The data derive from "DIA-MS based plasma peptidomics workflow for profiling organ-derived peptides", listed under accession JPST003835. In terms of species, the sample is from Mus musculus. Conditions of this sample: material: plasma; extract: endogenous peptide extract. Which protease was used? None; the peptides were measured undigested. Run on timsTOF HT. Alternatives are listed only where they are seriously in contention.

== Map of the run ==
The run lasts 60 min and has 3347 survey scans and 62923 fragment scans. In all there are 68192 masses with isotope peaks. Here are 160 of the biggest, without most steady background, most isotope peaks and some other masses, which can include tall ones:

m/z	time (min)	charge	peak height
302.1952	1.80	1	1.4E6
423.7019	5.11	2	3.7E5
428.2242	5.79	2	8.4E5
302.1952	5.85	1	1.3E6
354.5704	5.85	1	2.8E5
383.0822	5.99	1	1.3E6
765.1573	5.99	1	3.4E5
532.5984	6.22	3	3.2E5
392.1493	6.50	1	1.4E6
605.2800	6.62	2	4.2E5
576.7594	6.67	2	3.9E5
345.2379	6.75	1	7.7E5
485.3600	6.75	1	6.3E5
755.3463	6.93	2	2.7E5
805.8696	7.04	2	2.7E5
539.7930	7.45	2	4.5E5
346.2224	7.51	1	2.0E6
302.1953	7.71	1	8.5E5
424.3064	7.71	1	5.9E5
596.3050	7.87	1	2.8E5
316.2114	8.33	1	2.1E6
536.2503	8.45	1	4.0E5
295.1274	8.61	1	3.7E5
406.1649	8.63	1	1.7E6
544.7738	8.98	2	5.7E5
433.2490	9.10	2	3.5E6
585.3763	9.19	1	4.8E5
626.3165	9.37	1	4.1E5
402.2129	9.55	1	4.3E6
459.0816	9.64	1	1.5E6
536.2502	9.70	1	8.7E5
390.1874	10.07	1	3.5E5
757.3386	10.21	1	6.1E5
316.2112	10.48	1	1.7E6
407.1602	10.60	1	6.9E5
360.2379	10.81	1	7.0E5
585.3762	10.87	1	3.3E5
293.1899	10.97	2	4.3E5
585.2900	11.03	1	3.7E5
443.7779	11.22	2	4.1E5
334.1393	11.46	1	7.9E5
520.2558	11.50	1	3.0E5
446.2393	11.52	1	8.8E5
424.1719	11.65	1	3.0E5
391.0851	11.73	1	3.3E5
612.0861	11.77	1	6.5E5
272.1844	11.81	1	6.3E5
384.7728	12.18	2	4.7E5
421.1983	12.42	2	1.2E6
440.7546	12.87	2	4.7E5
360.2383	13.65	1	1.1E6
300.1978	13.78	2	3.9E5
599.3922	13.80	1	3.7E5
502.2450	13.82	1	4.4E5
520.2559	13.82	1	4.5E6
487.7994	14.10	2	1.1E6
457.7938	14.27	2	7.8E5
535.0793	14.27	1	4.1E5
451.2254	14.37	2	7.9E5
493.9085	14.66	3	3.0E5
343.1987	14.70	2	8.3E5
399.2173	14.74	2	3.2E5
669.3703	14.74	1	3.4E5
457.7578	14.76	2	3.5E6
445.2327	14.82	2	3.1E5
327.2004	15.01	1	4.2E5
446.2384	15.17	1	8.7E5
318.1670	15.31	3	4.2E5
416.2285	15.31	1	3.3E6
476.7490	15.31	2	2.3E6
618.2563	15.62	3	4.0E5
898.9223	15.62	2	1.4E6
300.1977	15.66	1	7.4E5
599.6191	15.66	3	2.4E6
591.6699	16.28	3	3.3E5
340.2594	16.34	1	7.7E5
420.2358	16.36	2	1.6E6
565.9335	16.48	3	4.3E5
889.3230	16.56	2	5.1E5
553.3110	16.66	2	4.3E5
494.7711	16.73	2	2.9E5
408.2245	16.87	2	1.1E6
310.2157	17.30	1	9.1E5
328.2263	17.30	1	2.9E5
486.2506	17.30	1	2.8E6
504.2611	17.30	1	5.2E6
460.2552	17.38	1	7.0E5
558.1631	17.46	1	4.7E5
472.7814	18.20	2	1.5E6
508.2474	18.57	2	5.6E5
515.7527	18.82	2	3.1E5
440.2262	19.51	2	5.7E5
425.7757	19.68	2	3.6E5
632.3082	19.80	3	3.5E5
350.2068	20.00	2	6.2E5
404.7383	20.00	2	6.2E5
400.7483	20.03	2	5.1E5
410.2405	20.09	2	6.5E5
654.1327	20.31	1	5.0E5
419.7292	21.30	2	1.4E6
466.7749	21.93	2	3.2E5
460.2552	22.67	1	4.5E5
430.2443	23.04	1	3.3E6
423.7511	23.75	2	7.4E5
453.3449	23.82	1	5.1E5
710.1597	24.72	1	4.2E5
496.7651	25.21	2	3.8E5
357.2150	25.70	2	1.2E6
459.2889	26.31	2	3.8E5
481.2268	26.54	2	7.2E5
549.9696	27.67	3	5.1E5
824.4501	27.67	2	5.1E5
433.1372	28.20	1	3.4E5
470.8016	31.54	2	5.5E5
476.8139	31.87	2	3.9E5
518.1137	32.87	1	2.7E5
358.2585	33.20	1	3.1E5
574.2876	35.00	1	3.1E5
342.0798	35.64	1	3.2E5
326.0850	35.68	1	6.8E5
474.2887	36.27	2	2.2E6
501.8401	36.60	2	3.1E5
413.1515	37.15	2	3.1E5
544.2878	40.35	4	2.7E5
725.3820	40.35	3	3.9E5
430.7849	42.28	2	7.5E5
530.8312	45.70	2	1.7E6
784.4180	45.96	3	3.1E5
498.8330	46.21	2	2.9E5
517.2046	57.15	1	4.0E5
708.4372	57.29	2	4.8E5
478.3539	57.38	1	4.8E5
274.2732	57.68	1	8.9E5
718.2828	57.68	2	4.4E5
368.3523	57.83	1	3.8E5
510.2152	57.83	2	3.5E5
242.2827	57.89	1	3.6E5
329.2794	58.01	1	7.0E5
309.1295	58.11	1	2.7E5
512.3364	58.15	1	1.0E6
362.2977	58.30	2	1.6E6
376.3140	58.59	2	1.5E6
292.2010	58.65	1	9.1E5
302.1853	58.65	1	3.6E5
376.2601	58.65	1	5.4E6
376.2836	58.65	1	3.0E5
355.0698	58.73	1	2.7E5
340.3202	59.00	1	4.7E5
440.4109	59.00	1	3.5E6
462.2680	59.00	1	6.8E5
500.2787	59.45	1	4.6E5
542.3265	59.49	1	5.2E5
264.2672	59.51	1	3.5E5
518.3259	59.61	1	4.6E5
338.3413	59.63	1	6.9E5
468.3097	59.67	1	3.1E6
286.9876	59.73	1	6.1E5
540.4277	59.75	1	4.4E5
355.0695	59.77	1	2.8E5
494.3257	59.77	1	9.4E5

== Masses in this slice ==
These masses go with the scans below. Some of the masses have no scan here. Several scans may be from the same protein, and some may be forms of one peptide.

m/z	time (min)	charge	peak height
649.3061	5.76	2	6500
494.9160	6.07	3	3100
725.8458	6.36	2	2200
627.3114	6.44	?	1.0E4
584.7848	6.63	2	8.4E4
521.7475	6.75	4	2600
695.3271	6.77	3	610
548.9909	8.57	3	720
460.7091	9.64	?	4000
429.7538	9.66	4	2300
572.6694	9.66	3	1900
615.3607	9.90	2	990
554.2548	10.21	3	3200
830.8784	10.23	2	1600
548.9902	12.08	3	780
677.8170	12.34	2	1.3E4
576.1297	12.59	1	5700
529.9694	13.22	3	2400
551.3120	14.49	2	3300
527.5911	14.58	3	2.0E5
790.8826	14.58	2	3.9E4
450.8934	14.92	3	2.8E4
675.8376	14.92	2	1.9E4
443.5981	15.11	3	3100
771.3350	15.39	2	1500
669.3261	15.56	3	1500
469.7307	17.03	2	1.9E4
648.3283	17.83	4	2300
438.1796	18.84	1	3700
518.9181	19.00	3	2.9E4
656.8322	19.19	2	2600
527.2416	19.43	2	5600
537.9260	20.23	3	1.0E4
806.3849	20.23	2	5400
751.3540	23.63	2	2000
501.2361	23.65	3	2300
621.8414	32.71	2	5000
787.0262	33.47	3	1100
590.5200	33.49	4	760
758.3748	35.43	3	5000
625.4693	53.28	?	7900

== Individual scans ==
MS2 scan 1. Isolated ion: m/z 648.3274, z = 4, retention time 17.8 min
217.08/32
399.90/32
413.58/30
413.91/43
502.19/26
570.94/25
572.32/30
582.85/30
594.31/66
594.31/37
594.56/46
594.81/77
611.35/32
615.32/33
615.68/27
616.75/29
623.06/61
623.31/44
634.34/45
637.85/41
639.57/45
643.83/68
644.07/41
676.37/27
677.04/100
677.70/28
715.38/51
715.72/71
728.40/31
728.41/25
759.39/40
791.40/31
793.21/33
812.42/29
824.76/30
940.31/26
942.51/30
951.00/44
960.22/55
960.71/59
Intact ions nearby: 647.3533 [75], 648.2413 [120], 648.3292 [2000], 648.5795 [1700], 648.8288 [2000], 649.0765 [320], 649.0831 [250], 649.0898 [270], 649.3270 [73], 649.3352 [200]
Possible peptides:
1. TDTEDKGEFLSEGGGVRGPRVVER | 0.90
Protein: Fibrinogen alpha chain (Fga, E9PV24)
Peak identities:
- 413.58: y12+++
- 572.32: y16+++
- 615.32: y17+++
- 951.00: y18++
- 634.34: y18+++
- 677.04: y19+++
- 715.38: y20+++
- 594.31: y22++++
- 623.06: y23++++
- 217.08: b2
- 611.35: y12-NH3++
- 643.83: parent-H2O++++
- 644.07: parent-NH3++++
- 413.91: y12+++ isotope
- 623.31: y23++++ isotope

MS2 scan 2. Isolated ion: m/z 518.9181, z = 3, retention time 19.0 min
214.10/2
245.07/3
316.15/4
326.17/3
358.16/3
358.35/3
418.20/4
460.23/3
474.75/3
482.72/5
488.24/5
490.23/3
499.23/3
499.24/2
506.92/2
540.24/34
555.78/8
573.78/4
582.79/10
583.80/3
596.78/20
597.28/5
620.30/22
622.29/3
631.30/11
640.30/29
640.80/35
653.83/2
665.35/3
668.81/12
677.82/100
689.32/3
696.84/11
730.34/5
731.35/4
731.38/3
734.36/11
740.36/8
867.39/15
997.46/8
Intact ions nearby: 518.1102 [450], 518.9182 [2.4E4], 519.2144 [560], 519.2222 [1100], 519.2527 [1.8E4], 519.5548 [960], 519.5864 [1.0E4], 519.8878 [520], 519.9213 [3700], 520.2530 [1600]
Possible peptides:
1. SLDELSERHPDLSG | 0.99
Protein: Fibrinogen alpha chain (Fga, E9PV24)
Peak identities:
- 488.24: y5
- 997.46: y9
- 499.24: y9++
- 555.78: y10++
- 620.30: y11++
- 677.82: y12++
- 734.36: y13++
- 316.15: b3
- 582.79: b10++
- 640.30: b11++
- 696.84: b12++
- 740.36: b13++
- 490.23: y9-H2O++
- 668.81: y12-H2O++
- 573.78: b10-H2O++
- 631.30: b11-H2O++
- 731.35: b13-H2O++
- 358.16: internal LDE
- 640.80: b11++ isotope

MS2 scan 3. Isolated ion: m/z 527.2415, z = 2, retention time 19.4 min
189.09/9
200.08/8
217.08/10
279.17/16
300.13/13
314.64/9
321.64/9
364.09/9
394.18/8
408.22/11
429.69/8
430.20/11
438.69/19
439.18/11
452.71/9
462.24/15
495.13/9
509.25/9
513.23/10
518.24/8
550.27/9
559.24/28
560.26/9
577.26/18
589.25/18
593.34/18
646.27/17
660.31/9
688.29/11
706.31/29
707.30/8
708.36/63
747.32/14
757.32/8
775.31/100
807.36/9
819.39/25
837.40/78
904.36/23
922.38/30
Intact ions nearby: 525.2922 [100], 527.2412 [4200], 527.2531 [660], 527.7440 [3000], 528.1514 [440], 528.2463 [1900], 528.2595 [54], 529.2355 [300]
Possible peptides:
1. DTEDKGEFL | 0.99
Protein: Fibrinogen alpha chain (Fga, E9PV24)
Peak identities:
- 279.17: y2
- 593.34: y5
- 708.36: y6
- 837.40: y7
- 217.08: b2
- 589.25: b5
- 646.27: b6
- 775.31: b7
- 922.38: b8
- 819.39: y7-H2O
- 314.64: b6-H2O++
- 904.36: b8-H2O
- 189.09: a2
- 747.32: a7
- 518.24: parent-H2O++
- 430.20: internal EDKG
- 462.24: internal KGEF

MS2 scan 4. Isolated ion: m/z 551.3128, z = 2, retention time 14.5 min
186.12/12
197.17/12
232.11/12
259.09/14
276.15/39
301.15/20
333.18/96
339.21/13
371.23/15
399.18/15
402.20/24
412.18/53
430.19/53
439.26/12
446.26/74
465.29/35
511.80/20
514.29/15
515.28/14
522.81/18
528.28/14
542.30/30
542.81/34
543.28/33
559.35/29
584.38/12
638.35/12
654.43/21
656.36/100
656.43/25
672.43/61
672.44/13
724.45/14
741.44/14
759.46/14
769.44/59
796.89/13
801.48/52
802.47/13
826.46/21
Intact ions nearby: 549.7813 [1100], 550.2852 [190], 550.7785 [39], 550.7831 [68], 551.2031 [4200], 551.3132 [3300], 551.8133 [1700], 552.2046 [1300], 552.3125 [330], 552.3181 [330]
Possible peptides:
1. GDKELLIGKE | 0.99
Protein: Fibrinogen alpha chain (Fga, E9PV24)
Peak identities:
- 276.15: y2
- 333.18: y3
- 446.26: y4
- 559.35: y5
- 672.43: y6
- 801.48: y7
- 465.29: y8++
- 522.81: y9++
- 301.15: b3
- 430.19: b4
- 543.28: b5
- 656.36: b6
- 769.44: b7
- 826.46: b8
- 654.43: y6-H2O
- 514.29: y9-NH3++
- 412.18: b4-H2O
- 638.35: b6-H2O
- 542.30: parent-H2O++
- 542.81: parent-NH3++
- 186.12: internal GK
- 371.23: internal KEL

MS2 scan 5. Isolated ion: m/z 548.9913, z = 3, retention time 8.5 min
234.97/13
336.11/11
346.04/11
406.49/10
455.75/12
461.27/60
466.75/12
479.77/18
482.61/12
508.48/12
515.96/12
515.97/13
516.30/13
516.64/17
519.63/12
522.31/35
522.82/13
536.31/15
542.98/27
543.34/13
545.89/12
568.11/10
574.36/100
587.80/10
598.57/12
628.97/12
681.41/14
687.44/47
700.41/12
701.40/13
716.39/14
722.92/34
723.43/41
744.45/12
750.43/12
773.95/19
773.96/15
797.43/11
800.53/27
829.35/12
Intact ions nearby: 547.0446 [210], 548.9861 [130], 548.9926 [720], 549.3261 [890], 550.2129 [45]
Possible peptides:
1. VTSKGDKELLIGKEK | 0.90
Protein: Fibrinogen alpha chain (Fga, E9PV24)
Peak identities:
- 461.27: y4
- 574.36: y5
- 687.44: y6
- 800.53: y7
- 722.92: y13++
- 515.97: y14+++
- 716.39: b7
- 479.77: b9++
- 536.31: b10++
- 542.98: parent-H2O+++
- 516.30: y14+++ isotope
- 516.64: y14+++ 2nd isotope

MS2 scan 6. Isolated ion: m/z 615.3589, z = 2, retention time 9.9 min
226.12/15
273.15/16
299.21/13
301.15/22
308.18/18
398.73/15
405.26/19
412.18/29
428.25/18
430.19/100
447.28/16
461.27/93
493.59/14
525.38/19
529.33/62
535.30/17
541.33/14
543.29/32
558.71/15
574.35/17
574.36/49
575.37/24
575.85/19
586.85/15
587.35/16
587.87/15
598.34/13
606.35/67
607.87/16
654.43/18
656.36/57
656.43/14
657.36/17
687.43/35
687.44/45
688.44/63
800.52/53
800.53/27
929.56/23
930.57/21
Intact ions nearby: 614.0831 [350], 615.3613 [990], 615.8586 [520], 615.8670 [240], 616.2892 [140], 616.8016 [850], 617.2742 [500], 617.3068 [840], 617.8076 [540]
Against scan 4, this peptide measures about 128.09 Da heavier. Recurring here: that scan's b3, b4, b5 and b6. Shifted by that mass: that scan's y3 to 461.27 (y4 here), y4 to 574.36 (y5 here), y5 to 687.44 (y6 here), y6 to 800.52 (y7 here), y7 to 929.56 (y8 here).
Possible peptides:
1. GDKELLIGKEK | 0.99
Protein: Fibrinogen alpha chain (Fga, E9PV24)
Peak identities:
- 461.27: y4
- 574.36: y5
- 687.44: y6
- 800.52: y7
- 929.56: y8
- 529.33: y9++
- 586.85: y10++
- 301.15: b3
- 430.19: b4
- 543.29: b5
- 656.36: b6
- 412.18: b4-H2O
- 273.15: a3
- 606.35: parent-H2O++
- 428.25: internal IGKE
- 587.35: y10++ isotope

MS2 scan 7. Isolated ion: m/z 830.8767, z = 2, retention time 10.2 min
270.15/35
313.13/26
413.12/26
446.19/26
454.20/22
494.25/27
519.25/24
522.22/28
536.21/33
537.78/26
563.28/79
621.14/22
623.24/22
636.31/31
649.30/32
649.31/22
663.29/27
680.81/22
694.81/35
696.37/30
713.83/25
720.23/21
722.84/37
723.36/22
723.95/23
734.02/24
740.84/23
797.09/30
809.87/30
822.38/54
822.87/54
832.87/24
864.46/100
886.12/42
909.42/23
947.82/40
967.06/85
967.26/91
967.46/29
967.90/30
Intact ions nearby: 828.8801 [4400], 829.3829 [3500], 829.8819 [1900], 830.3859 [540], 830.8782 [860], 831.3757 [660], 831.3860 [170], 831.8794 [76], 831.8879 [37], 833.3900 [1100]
Possible peptides:
1. SEFGDSSSPATRKEY | 0.90
Protein: Fibrinogen alpha chain (Fga, E9PV24)
Peak identities:
- 696.37: y5
- 864.46: y7
- 563.28: y10++
- 649.30: y12++
- 722.84: y13++
- 536.21: b5
- 623.24: b6
- 713.83: y13-H2O++

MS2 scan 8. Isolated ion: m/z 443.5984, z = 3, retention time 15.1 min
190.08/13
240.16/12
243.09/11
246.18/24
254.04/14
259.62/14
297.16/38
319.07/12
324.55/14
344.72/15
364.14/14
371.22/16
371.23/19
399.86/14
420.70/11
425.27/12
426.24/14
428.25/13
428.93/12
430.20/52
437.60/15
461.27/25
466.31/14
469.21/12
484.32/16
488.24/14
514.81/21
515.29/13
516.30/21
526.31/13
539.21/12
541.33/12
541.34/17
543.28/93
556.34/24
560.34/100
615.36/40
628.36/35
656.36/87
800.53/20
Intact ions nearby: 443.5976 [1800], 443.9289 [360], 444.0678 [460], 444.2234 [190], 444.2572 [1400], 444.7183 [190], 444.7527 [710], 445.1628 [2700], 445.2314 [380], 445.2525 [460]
Compared with scan 6, the neutral mass is about 99.07 Da heavier. Recurring here: scan 6's b4, b5 and b6. Moved by the same mass: that scan's y4 to 560.34 (y5 here).
Possible peptides:
1. GDKELLIGKEKV | 0.99
Protein: Fibrinogen alpha chain (Fga, E9PV24)
Peak identities:
- 246.18: y2
- 560.34: y5
- 514.81: y9++
- 430.20: b4
- 543.28: b5
- 656.36: b6
- 515.29: a5
- 437.60: parent-H2O+++
- 371.23: internal KEL
- 484.32: internal KELL

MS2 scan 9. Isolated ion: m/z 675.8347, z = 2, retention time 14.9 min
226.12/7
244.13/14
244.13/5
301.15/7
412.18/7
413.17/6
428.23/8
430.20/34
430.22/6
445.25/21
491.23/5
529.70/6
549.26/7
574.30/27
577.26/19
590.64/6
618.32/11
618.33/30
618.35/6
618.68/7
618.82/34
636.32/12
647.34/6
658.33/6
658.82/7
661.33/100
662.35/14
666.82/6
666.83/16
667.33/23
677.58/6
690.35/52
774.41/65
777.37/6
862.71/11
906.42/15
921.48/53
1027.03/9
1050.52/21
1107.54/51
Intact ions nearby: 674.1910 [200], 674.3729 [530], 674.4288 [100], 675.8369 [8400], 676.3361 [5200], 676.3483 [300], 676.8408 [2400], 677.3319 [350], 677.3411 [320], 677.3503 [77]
Possible peptides:
1. DKGEFLSEGGGVR | 0.99
Protein: Fibrinogen alpha chain (Fga, E9PV24)
Peak identities:
- 445.25: y5
- 574.30: y6
- 661.33: y7
- 774.41: y8
- 921.48: y9
- 1050.52: y10
- 1107.54: y11
- 618.33: y12++
- 244.13: b2
- 301.15: b3
- 430.20: b4
- 577.26: b5
- 690.35: b6
- 777.37: b7
- 906.42: b8
- 428.23: y5-NH3
- 226.12: b2-H2O
- 412.18: b4-H2O
- 413.17: b4-NH3
- 666.83: parent-H2O++
- 667.33: parent-NH3++

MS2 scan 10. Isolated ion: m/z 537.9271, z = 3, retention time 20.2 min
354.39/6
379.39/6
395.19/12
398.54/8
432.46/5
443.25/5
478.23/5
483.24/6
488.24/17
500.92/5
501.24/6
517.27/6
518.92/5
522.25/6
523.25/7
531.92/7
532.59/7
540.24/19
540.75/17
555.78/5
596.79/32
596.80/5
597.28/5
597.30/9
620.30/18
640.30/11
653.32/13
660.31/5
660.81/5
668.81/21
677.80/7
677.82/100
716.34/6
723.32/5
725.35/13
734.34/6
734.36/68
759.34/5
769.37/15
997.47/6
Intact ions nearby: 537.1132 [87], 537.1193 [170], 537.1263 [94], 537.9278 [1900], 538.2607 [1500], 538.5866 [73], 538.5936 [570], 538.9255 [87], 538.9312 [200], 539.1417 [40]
Against scan 2, the neutral mass is about 57.03 Da heavier. Recurring here: scan 2's y5, y9, y10++, y11++, y12++ and y13++. Moved by the same mass, divided by the ion's charge: scan 2's b11++ to 668.81 (b12++ here), b12++ to 725.35 (b13++ here).
Possible peptides:
1. GSLDELSERHPDLSG | 0.99
Protein: Fibrinogen alpha chain (Fga, E9PV24)
Peak identities:
- 488.24: y5
- 997.47: y9
- 555.78: y10++
- 620.30: y11++
- 677.82: y12++
- 734.36: y13++
- 518.92: y14+++
- 668.81: b12++
- 725.35: b13++
- 769.37: y14-NH3++
- 597.28: b6-H2O
- 660.31: b12-NH3++
- 716.34: b13-H2O++
- 531.92: parent-H2O+++

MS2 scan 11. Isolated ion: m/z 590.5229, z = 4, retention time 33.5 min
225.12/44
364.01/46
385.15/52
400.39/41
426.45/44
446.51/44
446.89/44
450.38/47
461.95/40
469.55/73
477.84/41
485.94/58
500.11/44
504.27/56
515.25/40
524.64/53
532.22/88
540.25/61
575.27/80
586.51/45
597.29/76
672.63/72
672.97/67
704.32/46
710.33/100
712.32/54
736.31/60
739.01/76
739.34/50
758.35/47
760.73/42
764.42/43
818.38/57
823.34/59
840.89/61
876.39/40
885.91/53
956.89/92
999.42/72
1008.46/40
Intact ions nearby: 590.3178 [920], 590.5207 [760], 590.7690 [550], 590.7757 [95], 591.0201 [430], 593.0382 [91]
Possible peptides:
1. SGSLDELSERHPDLSGFFDNH | 0.90
Protein: Fibrinogen alpha chain (Fga, E9PV24)
Peak identities:
- 385.15: y3
- 532.22: y4
- 736.31: y6
- 823.34: y7
- 885.91: y15++
- 739.01: y19+++
- 712.32: b13++
- 840.89: b16++
- 597.29: b11-H2O++

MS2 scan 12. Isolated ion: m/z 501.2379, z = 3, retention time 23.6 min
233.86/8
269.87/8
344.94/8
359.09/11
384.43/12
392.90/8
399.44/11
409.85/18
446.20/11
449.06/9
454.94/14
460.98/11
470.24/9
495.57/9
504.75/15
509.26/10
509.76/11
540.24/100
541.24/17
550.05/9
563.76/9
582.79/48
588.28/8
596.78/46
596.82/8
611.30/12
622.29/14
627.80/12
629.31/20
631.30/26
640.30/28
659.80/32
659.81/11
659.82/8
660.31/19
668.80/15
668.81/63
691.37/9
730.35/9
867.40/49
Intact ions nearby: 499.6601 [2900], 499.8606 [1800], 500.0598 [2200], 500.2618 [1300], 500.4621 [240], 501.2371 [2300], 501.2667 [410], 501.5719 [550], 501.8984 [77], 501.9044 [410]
Possible peptides:
1. DELSERHPDLSGF | 0.99
Protein: Fibrinogen alpha chain (Fga, E9PV24)
Peak identities:
- 629.31: y11++
- 867.40: b7
- 540.24: b9++
- 596.78: b10++
- 640.30: b11++
- 668.81: b12++
- 631.30: b11-H2O++
- 659.80: b12-H2O++

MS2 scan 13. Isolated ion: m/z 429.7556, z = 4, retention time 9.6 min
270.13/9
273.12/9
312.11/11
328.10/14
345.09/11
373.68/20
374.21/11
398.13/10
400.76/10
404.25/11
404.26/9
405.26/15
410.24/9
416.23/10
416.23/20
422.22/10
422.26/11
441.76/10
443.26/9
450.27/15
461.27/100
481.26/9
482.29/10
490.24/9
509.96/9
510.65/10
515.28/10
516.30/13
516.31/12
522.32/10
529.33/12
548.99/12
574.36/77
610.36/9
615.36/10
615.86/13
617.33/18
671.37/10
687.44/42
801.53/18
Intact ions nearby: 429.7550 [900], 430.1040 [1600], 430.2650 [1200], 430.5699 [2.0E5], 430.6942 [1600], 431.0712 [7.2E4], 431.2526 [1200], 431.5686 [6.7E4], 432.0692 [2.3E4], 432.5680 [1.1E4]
Relative to scan 5, this peptide measures about 71.04 Da heavier. Shared peaks include that scan's y4, y5 and y6. Moved by the same mass, divided by the ion's charge: scan 5's b9++ to 515.28 (b10++ here).
Possible peptides:
1. AVTSKGDKELLIGKEK | 0.99
Protein: Fibrinogen alpha chain (Fga, E9PV24)
Peak identities:
- 404.25: y3
- 461.27: y4
- 574.36: y5
- 687.44: y6
- 400.76: y7++
- 529.33: y9++
- 615.36: y11++
- 482.29: y13+++
- 548.99: y15+++
- 515.28: b10++
- 443.26: y4-H2O
- 374.21: internal TSKG
- 615.86: y11++ isotope

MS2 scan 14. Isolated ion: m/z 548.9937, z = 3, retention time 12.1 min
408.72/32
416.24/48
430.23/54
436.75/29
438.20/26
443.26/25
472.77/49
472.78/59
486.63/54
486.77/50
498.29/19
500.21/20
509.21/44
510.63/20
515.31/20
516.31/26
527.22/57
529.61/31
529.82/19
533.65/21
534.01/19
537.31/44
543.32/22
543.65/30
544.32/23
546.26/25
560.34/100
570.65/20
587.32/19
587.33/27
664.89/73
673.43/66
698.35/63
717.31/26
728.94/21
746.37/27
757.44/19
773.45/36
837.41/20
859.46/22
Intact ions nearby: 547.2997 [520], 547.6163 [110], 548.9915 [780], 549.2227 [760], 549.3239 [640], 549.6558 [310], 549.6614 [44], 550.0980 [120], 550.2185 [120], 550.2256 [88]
Relative to scan 8, this peptide measures about 316.19 Da heavier. Recurring here: scan 8's y5. Shifted by that mass: scan 8's b4 to 746.37 (b7 here), b5 to 859.46 (b8 here).
Possible peptides:
1. TSKGDKELLIGKEKV | 0.90
Protein: Fibrinogen alpha chain (Fga, E9PV24)
Peak identities:
- 560.34: y5
- 673.43: y6
- 664.89: y12++
- 728.94: y13++
- 746.37: b7
- 859.46: b8
- 430.23: b8++
- 486.77: b9++
- 543.32: b10++
- 443.26: internal GKEK

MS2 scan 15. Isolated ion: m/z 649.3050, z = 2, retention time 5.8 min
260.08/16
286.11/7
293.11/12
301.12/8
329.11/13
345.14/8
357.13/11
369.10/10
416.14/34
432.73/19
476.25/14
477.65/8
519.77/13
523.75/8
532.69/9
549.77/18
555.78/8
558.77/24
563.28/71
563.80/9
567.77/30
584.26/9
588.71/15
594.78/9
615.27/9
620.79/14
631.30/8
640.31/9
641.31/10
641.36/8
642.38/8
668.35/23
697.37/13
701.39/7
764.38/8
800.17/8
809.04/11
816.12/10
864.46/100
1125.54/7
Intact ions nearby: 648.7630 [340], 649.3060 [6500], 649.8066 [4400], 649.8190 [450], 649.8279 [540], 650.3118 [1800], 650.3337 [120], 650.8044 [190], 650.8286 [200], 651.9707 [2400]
Possible peptides:
1. GDSSSPATRKEY | 0.99
Protein: Fibrinogen alpha chain (Fga, E9PV24)
Peak identities:
- 864.46: y7
- 432.73: y7++
- 476.25: y8++
- 519.77: y9++
- 1125.54: y10
- 563.28: y10++
- 620.79: y11++
- 260.08: b3
- 558.77: b11++
- 293.11: y2-H2O
- 329.11: b4-H2O
- 416.14: b5-H2O
- 549.77: b11-H2O++
- 640.31: parent-H2O++

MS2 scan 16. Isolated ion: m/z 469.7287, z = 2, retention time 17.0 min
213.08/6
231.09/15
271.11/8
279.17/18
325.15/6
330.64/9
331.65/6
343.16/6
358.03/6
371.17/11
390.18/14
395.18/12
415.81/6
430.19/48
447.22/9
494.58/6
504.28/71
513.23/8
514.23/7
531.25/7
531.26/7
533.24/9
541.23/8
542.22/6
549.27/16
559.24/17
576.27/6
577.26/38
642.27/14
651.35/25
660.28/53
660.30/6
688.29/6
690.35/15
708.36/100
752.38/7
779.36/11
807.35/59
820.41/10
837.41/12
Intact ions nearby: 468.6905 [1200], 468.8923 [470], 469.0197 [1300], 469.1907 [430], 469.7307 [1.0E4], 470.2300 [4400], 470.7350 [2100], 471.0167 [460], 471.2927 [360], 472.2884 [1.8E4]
Compared with scan 3, this peptide measures about 115.03 Da lighter. The peaks in common include scan 3's y2, y6 and y7. Moved by the same mass: that scan's b6 to 531.25 (b5 here), b7 to 660.28 (b6 here), b8 to 807.35 (b7 here).
Possible peptides:
1. TEDKGEFL | 0.90
Protein: Fibrinogen alpha chain (Fga, E9PV24)
Peak identities:
- 279.17: y2
- 708.36: y6
- 837.41: y7
- 231.09: b2
- 531.25: b5
- 660.28: b6
- 330.64: b6++
- 807.35: b7
- 447.22: y4-H2O
- 690.35: y6-H2O
- 513.23: b5-H2O
- 642.27: b6-H2O
- 395.18: b7-H2O++
- 779.36: a7
- 430.19: internal EDKG

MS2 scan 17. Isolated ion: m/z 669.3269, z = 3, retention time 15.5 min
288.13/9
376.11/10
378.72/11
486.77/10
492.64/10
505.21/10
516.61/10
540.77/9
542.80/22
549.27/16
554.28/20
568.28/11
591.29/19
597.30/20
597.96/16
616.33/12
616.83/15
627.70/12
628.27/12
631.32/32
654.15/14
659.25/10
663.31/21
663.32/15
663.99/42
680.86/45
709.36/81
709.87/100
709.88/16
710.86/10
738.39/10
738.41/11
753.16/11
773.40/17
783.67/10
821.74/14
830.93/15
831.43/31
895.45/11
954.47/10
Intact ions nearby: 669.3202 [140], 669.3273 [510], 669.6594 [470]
Possible peptides:
1. DTEDKGEFLSEGGGVRGPR | 0.90
Protein: Fibrinogen alpha chain (Fga, E9PV24)
Peak identities:
- 542.80: y11++
- 616.33: y12++
- 680.86: y13++
- 709.36: y14++
- 773.40: y15++
- 830.93: y16++
- 895.45: y17++
- 597.30: y17+++
- 738.41: y8-NH3
- 954.47: y10-NH3
- 628.27: b6-H2O
- 663.32: parent-H2O+++
- 709.87: y14++ isotope
- 831.43: y16++ isotope

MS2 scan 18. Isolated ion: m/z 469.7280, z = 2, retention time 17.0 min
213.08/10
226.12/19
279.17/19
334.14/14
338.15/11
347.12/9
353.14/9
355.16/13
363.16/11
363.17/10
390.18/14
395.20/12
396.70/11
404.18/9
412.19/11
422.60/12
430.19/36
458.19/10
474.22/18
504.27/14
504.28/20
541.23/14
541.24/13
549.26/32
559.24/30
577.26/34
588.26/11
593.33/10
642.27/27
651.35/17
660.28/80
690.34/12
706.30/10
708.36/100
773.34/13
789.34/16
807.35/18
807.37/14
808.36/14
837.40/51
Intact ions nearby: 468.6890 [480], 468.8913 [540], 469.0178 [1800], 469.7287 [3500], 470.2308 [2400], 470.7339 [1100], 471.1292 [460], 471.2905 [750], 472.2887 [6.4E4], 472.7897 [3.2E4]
Same precursor as scan 16 and at about the same time. Recurring here: scan 16's b6, b7, y2, y6 and y7.
Possible peptides:
1. TEDKGEFL | 0.98
Protein: Fibrinogen alpha chain (Fga, E9PV24)
Peak identities:
- 279.17: y2
- 593.33: y5
- 708.36: y6
- 837.40: y7
- 474.22: b4
- 660.28: b6
- 807.35: b7
- 404.18: b7++
- 690.34: y6-H2O
- 642.27: b6-H2O
- 789.34: b7-H2O
- 334.14: internal GEF
- 430.19: internal EDKG

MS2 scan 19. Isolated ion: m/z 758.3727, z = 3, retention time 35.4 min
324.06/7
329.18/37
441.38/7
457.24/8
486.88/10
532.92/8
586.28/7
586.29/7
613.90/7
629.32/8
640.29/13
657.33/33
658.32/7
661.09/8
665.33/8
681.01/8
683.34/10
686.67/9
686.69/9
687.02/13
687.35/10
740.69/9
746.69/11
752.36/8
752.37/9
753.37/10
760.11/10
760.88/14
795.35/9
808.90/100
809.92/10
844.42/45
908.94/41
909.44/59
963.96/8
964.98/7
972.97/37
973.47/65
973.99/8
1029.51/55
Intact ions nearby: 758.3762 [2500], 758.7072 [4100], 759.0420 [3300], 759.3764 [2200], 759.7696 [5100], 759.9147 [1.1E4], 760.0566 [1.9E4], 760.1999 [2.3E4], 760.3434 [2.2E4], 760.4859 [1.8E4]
Possible peptides:
1. SQLQEAPPEWKALTEMRQM | 0.90
Protein: Fibrinogen alpha chain (Fga, E9PV24)
Peak identities:
- 795.35: y6
- 808.90: y13++
- 844.42: y14++
- 908.94: y15++
- 972.97: y16++
- 1029.51: y17++
- 329.18: b3
- 457.24: b4
- 586.28: b5
- 657.33: b6
- 683.34: b12++
- 963.96: y16-H2O++
- 640.29: b6-NH3
- 629.32: a6
- 752.37: parent-H2O+++
- 909.44: y15++ isotope
- 973.47: y16++ isotope

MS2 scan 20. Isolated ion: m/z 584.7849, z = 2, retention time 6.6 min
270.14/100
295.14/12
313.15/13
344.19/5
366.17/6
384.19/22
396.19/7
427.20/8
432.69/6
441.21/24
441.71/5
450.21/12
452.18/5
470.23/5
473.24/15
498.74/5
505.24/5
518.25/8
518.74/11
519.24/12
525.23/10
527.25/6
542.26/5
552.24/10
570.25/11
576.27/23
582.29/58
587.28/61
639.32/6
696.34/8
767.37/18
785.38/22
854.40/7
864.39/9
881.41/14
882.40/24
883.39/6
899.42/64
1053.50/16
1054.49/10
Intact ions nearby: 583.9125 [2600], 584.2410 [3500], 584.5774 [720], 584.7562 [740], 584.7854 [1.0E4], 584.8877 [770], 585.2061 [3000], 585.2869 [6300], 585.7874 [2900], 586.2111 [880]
Possible peptides:
1. GSKAENPTNPGP | 0.99
Protein: Fibrinogen alpha chain (Fga, E9PV24)
Peak identities:
- 270.14: y3
- 384.19: y4
- 582.29: y6
- 696.34: y7
- 344.19: b4
- 473.24: b5
- 587.28: b6
- 785.38: b8
- 899.42: b9
- 450.21: b9++
- 498.74: b10++
- 1053.50: b11
- 527.25: b11++
- 366.17: y4-H2O
- 570.25: b6-NH3
- 767.37: b8-H2O
- 881.41: b9-H2O
- 882.40: b9-NH3
- 441.21: b9-H2O++
- 441.71: b9-NH3++
- 518.25: b11-H2O++
- 518.74: b11-NH3++
- 576.27: parent-NH3++
- 295.14: internal NPT-H2O
- 313.15: internal NPT
- 427.20: internal NPTN
- 519.24: b11-NH3++ isotope

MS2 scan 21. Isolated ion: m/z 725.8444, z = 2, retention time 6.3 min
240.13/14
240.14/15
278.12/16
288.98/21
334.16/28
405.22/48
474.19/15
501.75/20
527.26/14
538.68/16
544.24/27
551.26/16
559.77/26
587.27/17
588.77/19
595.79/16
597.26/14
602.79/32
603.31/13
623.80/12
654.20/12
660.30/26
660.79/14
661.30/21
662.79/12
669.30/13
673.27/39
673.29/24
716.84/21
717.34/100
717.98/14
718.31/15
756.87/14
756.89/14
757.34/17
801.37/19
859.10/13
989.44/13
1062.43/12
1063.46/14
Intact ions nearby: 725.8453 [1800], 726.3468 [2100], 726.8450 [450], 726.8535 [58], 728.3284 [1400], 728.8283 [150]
Possible peptides:
1. KEFGSKTHSDSDI | 0.98
Protein: Fibrinogen alpha chain (Fga, E9PV24)
Peak identities:
- 334.16: y3
- 673.27: y6
- 989.44: y9
- 597.26: y11++
- 405.22: b3
- 501.75: b9++
- 602.79: b11++
- 660.30: b12++
- 588.77: y11-NH3++
- 240.14: b2-H2O
- 716.84: parent-H2O++
- 717.34: parent-NH3++

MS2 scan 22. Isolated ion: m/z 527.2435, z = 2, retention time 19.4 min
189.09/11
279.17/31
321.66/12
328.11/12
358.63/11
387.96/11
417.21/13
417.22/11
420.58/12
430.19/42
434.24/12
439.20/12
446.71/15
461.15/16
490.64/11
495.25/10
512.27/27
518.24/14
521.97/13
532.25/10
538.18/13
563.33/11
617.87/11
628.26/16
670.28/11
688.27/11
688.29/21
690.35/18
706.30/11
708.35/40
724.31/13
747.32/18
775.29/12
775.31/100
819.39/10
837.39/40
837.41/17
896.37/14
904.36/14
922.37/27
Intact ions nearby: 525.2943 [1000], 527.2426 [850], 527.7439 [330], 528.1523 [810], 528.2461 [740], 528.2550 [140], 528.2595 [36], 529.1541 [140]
The same precursor as scan 3 and at about the same time. Shared peaks include scan 3's b7, b8, y2, y6 and y7.
Possible peptides:
1. DTEDKGEFL | 0.99
Protein: Fibrinogen alpha chain (Fga, E9PV24)
Peak identities:
- 279.17: y2
- 708.35: y6
- 837.39: y7
- 461.15: b4
- 775.31: b7
- 922.37: b8
- 328.11: b3-H2O
- 628.26: b6-H2O
- 904.36: b8-H2O
- 189.09: a2
- 430.19: internal EDKG

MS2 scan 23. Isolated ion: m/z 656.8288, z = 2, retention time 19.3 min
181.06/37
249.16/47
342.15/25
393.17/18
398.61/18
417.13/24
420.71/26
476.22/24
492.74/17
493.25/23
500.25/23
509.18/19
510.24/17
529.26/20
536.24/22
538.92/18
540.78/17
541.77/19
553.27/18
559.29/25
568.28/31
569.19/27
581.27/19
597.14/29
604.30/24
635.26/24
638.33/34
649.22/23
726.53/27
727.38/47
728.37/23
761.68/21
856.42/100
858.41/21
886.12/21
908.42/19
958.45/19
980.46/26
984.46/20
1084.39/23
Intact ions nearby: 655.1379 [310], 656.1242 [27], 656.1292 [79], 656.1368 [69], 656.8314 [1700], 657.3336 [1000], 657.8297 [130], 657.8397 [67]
Possible peptides:
1. SQLQEAPPEWK | 0.95
Protein: Fibrinogen alpha chain (Fga, E9PV24)
Peak identities:
- 559.29: y4
- 727.38: y6
- 856.42: y7
- 492.74: y8++
- 980.46: b9
- 638.33: y5-H2O
- 540.78: y9-NH3++
- 604.30: y10-H2O++
- 568.28: b5-H2O
- 510.24: internal PPEW

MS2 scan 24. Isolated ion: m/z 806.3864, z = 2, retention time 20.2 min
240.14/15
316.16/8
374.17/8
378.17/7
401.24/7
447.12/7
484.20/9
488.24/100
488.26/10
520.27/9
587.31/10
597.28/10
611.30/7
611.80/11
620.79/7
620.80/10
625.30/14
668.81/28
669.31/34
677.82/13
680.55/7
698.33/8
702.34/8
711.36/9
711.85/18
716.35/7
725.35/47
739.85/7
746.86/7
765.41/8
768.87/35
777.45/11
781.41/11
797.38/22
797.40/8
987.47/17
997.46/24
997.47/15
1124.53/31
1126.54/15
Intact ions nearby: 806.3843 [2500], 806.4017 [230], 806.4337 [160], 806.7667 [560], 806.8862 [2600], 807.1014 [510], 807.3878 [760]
Same neutral mass as scan 10, at another charge and at about the same time. Recurring here: scan 10's b12++, b13++, y5, y9 and y12++.
Possible peptides:
1. GSLDELSERHPDLSG | 0.99
Protein: Fibrinogen alpha chain (Fga, E9PV24)
Peak identities:
- 488.24: y5
- 625.30: y6
- 781.41: y7
- 997.47: y9
- 677.82: y12++
- 702.34: b7
- 987.47: b9
- 1124.53: b10
- 611.30: b11++
- 668.81: b12++
- 725.35: b13++
- 768.87: b14++
- 611.80: y11-NH3++
- 669.31: y12-NH3++
- 240.14: b3-H2O
- 484.20: b5-H2O
- 597.28: b6-H2O
- 716.35: b13-H2O++
- 797.38: parent-H2O++
- 520.27: internal ERHP

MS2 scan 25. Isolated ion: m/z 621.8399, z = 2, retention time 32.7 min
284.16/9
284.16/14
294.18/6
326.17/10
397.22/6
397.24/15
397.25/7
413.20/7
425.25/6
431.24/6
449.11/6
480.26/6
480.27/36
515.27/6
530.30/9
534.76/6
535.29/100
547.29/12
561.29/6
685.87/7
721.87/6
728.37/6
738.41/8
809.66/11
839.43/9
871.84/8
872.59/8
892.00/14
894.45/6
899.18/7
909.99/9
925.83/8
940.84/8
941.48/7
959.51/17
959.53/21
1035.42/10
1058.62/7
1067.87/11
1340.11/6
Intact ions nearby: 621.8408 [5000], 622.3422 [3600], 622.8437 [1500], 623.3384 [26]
Possible peptides:
1. SPVPDLVPGSFK | 0.90
Protein: Fibrinogen alpha chain (Fga, E9PV24)
Peak identities:
- 535.29: y5
- 959.53: y9
- 480.27: y9++
- 284.16: b3

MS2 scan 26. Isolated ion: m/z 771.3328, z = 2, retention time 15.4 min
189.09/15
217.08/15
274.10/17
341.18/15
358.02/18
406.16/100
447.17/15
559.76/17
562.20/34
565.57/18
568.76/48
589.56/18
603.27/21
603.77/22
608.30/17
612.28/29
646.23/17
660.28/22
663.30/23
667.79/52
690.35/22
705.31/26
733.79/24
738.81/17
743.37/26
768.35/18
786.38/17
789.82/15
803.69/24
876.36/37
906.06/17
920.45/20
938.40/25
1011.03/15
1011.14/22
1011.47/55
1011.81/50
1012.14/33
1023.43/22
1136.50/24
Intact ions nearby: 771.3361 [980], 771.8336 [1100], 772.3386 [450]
Possible peptides:
1. TDTEDKGEFLSEGGG | 0.99
Protein: Fibrinogen alpha chain (Fga, E9PV24)
Peak identities:
- 406.16: y5
- 663.30: y13++
- 217.08: b2
- 447.17: b4
- 562.20: b5
- 876.36: b8
- 1023.43: b9
- 1136.50: b10
- 568.76: b10++
- 612.28: b11++
- 705.31: b13++
- 559.76: b10-H2O++
- 603.27: b11-H2O++
- 667.79: b12-H2O++
- 189.09: a2
- 274.10: internal SEG
- 603.77: b11-H2O++ isotope

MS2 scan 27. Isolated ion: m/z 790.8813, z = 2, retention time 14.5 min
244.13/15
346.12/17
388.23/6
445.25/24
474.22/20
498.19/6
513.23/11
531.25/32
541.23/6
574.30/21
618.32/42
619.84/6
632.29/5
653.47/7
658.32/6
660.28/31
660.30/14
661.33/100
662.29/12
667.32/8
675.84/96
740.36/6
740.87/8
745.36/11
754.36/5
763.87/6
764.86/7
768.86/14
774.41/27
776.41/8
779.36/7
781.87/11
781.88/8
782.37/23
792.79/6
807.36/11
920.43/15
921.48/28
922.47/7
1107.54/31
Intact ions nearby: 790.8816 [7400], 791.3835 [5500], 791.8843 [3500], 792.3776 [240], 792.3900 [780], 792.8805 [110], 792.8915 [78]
Compared with scan 9, this peptide measures about 230.09 Da heavier. The peaks in common include scan 9's y5, y6, y7, y8, y9, y11 and y12++. Moved by the same mass: scan 9's b2 to 474.22 (b4 here), b3 to 531.25 (b5 here), b4 to 660.28 (b6 here), b5 to 807.36 (b7 here), b6 to 920.43 (b8 here).
Possible peptides:
1. TEDKGEFLSEGGGVR | 0.99
Protein: Fibrinogen alpha chain (Fga, E9PV24)
Peak identities:
- 388.23: y4
- 445.25: y5
- 574.30: y6
- 661.33: y7
- 774.41: y8
- 921.48: y9
- 1107.54: y11
- 618.32: y12++
- 675.84: y13++
- 740.36: y14++
- 346.12: b3
- 474.22: b4
- 531.25: b5
- 660.28: b6
- 807.36: b7
- 920.43: b8
- 667.32: y13-NH3++
- 513.23: b5-H2O
- 632.29: a6
- 779.36: a7
- 781.88: parent-H2O++
- 782.37: parent-NH3++
- 740.87: y14++ isotope

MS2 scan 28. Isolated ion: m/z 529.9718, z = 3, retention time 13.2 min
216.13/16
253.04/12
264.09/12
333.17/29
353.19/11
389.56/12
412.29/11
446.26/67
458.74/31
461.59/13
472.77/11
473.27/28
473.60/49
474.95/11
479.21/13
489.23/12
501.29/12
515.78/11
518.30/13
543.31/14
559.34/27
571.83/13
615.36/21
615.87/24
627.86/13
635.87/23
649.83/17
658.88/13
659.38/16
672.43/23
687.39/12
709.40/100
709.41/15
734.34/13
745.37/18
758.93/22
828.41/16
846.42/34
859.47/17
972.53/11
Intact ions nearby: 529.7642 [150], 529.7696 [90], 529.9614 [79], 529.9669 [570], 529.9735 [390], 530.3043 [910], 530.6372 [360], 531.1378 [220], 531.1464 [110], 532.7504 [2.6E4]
Relative to scan 13, the neutral mass is about 128.10 Da lighter. Shifted by that mass: that scan's y4 to 333.17 (y3 here), y5 to 446.26 (y4 here), y6 to 559.34 (y5 here).
Possible peptides:
1. AVTSKGDKELLIGKE | 0.99
Protein: Fibrinogen alpha chain (Fga, E9PV24)
Peak identities:
- 333.17: y3
- 446.26: y4
- 559.34: y5
- 672.43: y6
- 615.36: y11++
- 658.88: y12++
- 709.40: y13++
- 758.93: y14++
- 458.74: b9++
- 571.83: b11++
- 412.29: internal LIGK
- 615.87: y11++ isotope
- 659.38: y12++ isotope

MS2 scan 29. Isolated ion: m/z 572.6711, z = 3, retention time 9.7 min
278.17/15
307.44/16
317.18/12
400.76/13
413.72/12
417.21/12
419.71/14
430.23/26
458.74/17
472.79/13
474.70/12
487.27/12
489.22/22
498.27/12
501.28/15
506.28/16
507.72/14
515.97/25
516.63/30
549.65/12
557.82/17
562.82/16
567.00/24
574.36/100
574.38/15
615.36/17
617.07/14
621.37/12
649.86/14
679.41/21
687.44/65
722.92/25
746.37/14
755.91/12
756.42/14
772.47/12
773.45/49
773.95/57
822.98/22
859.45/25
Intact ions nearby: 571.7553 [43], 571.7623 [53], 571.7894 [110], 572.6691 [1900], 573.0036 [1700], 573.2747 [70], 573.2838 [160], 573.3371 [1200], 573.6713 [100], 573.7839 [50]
The same neutral mass as scan 13, at another charge and at about the same time. Shared peaks include scan 13's y5, y6, y7++ and y11++.
Possible peptides:
1. AVTSKGDKELLIGKEK | 0.99
Protein: Fibrinogen alpha chain (Fga, E9PV24)
Peak identities:
- 574.36: y5
- 687.44: y6
- 400.76: y7++
- 615.36: y11++
- 679.41: y12++
- 722.92: y13++
- 773.45: y14++
- 515.97: y14+++
- 822.98: y15++
- 458.74: b9++
- 506.28: b10-H2O++
- 562.82: b11-H2O++
- 567.00: parent-NH3+++
- 317.18: internal TSK
- 773.95: y14++ isotope

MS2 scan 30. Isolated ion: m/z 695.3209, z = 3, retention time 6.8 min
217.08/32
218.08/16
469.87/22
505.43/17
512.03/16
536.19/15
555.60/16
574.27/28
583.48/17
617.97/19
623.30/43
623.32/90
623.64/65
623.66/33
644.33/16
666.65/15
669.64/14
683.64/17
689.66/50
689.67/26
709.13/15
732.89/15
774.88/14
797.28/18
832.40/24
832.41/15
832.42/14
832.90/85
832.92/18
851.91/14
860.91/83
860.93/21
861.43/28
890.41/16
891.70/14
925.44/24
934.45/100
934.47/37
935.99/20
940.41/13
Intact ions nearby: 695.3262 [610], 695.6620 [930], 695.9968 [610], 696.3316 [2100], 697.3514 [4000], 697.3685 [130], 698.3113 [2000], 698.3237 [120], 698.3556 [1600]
Relative to scan 7, the neutral mass is about 423.20 Da heavier. Recurring here: that scan's b5. Shifted by that mass, divided by the ion's charge: scan 7's y10++ to 774.88 (y14++ here), y12++ to 860.91 (y16++ here), y13++ to 934.45 (y17++ here).
Possible peptides:
1. SEFGDSSSPATRKEYHTGK | 0.90
Protein: Fibrinogen alpha chain (Fga, E9PV24)
Peak identities:
- 644.33: y11++
- 774.88: y14++
- 832.41: y15++
- 860.91: y16++
- 934.45: y17++
- 623.30: y17+++
- 217.08: b2
- 536.19: b5
- 797.28: b8
- 890.41: b16++
- 851.91: y16-H2O++
- 925.44: y17-H2O++
- 689.66: parent-NH3+++
- 623.64: y17+++ isotope
- 832.92: y15++ isotope

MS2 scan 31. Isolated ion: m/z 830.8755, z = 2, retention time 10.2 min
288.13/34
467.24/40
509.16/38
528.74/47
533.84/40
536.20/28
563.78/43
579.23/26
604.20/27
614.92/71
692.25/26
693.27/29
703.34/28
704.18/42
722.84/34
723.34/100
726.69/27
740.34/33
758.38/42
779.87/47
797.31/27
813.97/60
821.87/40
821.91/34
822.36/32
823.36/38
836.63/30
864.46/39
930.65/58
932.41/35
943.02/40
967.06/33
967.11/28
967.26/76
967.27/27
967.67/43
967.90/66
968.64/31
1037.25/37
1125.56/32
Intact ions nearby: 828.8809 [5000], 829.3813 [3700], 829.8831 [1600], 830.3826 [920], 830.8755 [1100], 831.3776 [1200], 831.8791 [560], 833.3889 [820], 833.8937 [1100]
Same precursor as scan 7 and at about the same time. Shared peaks include scan 7's b5, y7 and y13++.
Possible peptides:
1. SEFGDSSSPATRKEY | 0.90
Protein: Fibrinogen alpha chain (Fga, E9PV24)
Peak identities:
- 864.46: y7
- 1125.56: y10
- 722.84: y13++
- 536.20: b5
- 797.31: b8
- 740.34: b14++
- 467.24: y8-H2O++
- 692.25: b7-H2O
- 821.87: parent-H2O++
- 822.36: parent-NH3++

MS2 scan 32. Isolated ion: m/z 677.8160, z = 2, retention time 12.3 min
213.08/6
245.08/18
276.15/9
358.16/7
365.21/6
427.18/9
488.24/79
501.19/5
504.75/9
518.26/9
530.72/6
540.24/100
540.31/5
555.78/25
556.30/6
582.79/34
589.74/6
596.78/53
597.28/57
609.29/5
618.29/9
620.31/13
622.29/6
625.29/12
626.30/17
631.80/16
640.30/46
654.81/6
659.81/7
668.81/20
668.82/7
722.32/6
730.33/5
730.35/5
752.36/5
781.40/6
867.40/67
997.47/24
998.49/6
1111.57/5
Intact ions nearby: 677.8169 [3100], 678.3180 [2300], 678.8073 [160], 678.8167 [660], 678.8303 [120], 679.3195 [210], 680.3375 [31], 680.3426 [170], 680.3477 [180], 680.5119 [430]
Compared with scan 12, this peptide measures about 147.07 Da lighter. Recurring here: scan 12's b7, b9++, b10++ and b11++. Moved by the same mass, divided by the ion's charge: scan 12's y11++ to 555.78 (y10++ here).
Possible peptides:
1. DELSERHPDLSG | 0.99
Protein: Fibrinogen alpha chain (Fga, E9PV24)
Peak identities:
- 276.15: y3
- 488.24: y5
- 625.29: y6
- 781.40: y7
- 997.47: y9
- 555.78: y10++
- 620.31: y11++
- 245.08: b2
- 358.16: b3
- 730.33: b6
- 867.40: b7
- 540.24: b9++
- 596.78: b10++
- 640.30: b11++
- 427.18: b4-H2O
- 631.80: b11-NH3++
- 668.81: parent-H2O++
- 597.28: b10++ isotope

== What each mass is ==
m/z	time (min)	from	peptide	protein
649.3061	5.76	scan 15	GDSSSPATRKEY	Fga
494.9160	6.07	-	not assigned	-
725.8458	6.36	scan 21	KEFGSKTHSDSDI	Fga
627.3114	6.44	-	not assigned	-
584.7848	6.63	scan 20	GSKAENPTNPGP	Fga
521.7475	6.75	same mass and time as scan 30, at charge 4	SEFGDSSSPATRKEYHTGK	Fga
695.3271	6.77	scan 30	SEFGDSSSPATRKEYHTGK	Fga
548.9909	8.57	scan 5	VTSKGDKELLIGKEK	Fga
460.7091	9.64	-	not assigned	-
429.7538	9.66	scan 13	AVTSKGDKELLIGKEK	Fga
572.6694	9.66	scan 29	AVTSKGDKELLIGKEK	Fga
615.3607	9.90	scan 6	GDKELLIGKEK	Fga
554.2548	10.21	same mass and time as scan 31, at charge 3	SEFGDSSSPATRKEY	Fga
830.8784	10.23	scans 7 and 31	SEFGDSSSPATRKEY	Fga
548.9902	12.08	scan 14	TSKGDKELLIGKEKV	Fga
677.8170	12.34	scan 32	DELSERHPDLSG	Fga
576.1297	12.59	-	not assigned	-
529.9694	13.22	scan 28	AVTSKGDKELLIGKE	Fga
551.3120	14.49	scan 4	GDKELLIGKE	Fga
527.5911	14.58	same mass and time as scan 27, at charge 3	TEDKGEFLSEGGGVR	Fga
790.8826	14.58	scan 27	TEDKGEFLSEGGGVR	Fga
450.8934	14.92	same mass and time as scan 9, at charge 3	DKGEFLSEGGGVR	Fga
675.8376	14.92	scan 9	DKGEFLSEGGGVR	Fga
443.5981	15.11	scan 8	GDKELLIGKEKV	Fga
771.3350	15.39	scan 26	TDTEDKGEFLSEGGG	Fga
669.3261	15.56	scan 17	DTEDKGEFLSEGGGVRGPR	Fga
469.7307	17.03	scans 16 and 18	TEDKGEFL	Fga
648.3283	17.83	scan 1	TDTEDKGEFLSEGGGVRGPRVVER	Fga
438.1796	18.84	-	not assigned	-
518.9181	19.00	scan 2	SLDELSERHPDLSG	Fga
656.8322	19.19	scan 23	SQLQEAPPEWK	Fga
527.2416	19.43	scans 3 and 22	DTEDKGEFL	Fga
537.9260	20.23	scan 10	GSLDELSERHPDLSG	Fga
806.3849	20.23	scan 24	GSLDELSERHPDLSG	Fga
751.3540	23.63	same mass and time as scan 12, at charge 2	DELSERHPDLSGF	Fga
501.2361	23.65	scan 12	DELSERHPDLSGF	Fga
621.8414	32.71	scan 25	SPVPDLVPGSFK	Fga
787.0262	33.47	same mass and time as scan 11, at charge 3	SGSLDELSERHPDLSGFFDNH	Fga
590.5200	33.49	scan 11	SGSLDELSERHPDLSGFFDNH	Fga
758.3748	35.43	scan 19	SQLQEAPPEWKALTEMRQM	Fga
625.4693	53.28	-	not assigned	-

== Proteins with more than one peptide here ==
- Scans 1, 2, 3, 4, 5, 6, 7, 8, 9, 10, 11, 12, 13, 14, 15, 16, 17, 18, 19, 20, 21, 22, 23, 24, 25, 26, 27, 28, 29, 30, 31 and 32: 27 peptides of Fibrinogen alpha chain (Fga, E9PV24). These scans cover residues 20-43, 228-258, 293-304, 361-396, 451-471 and 480-492 of its 789 residues.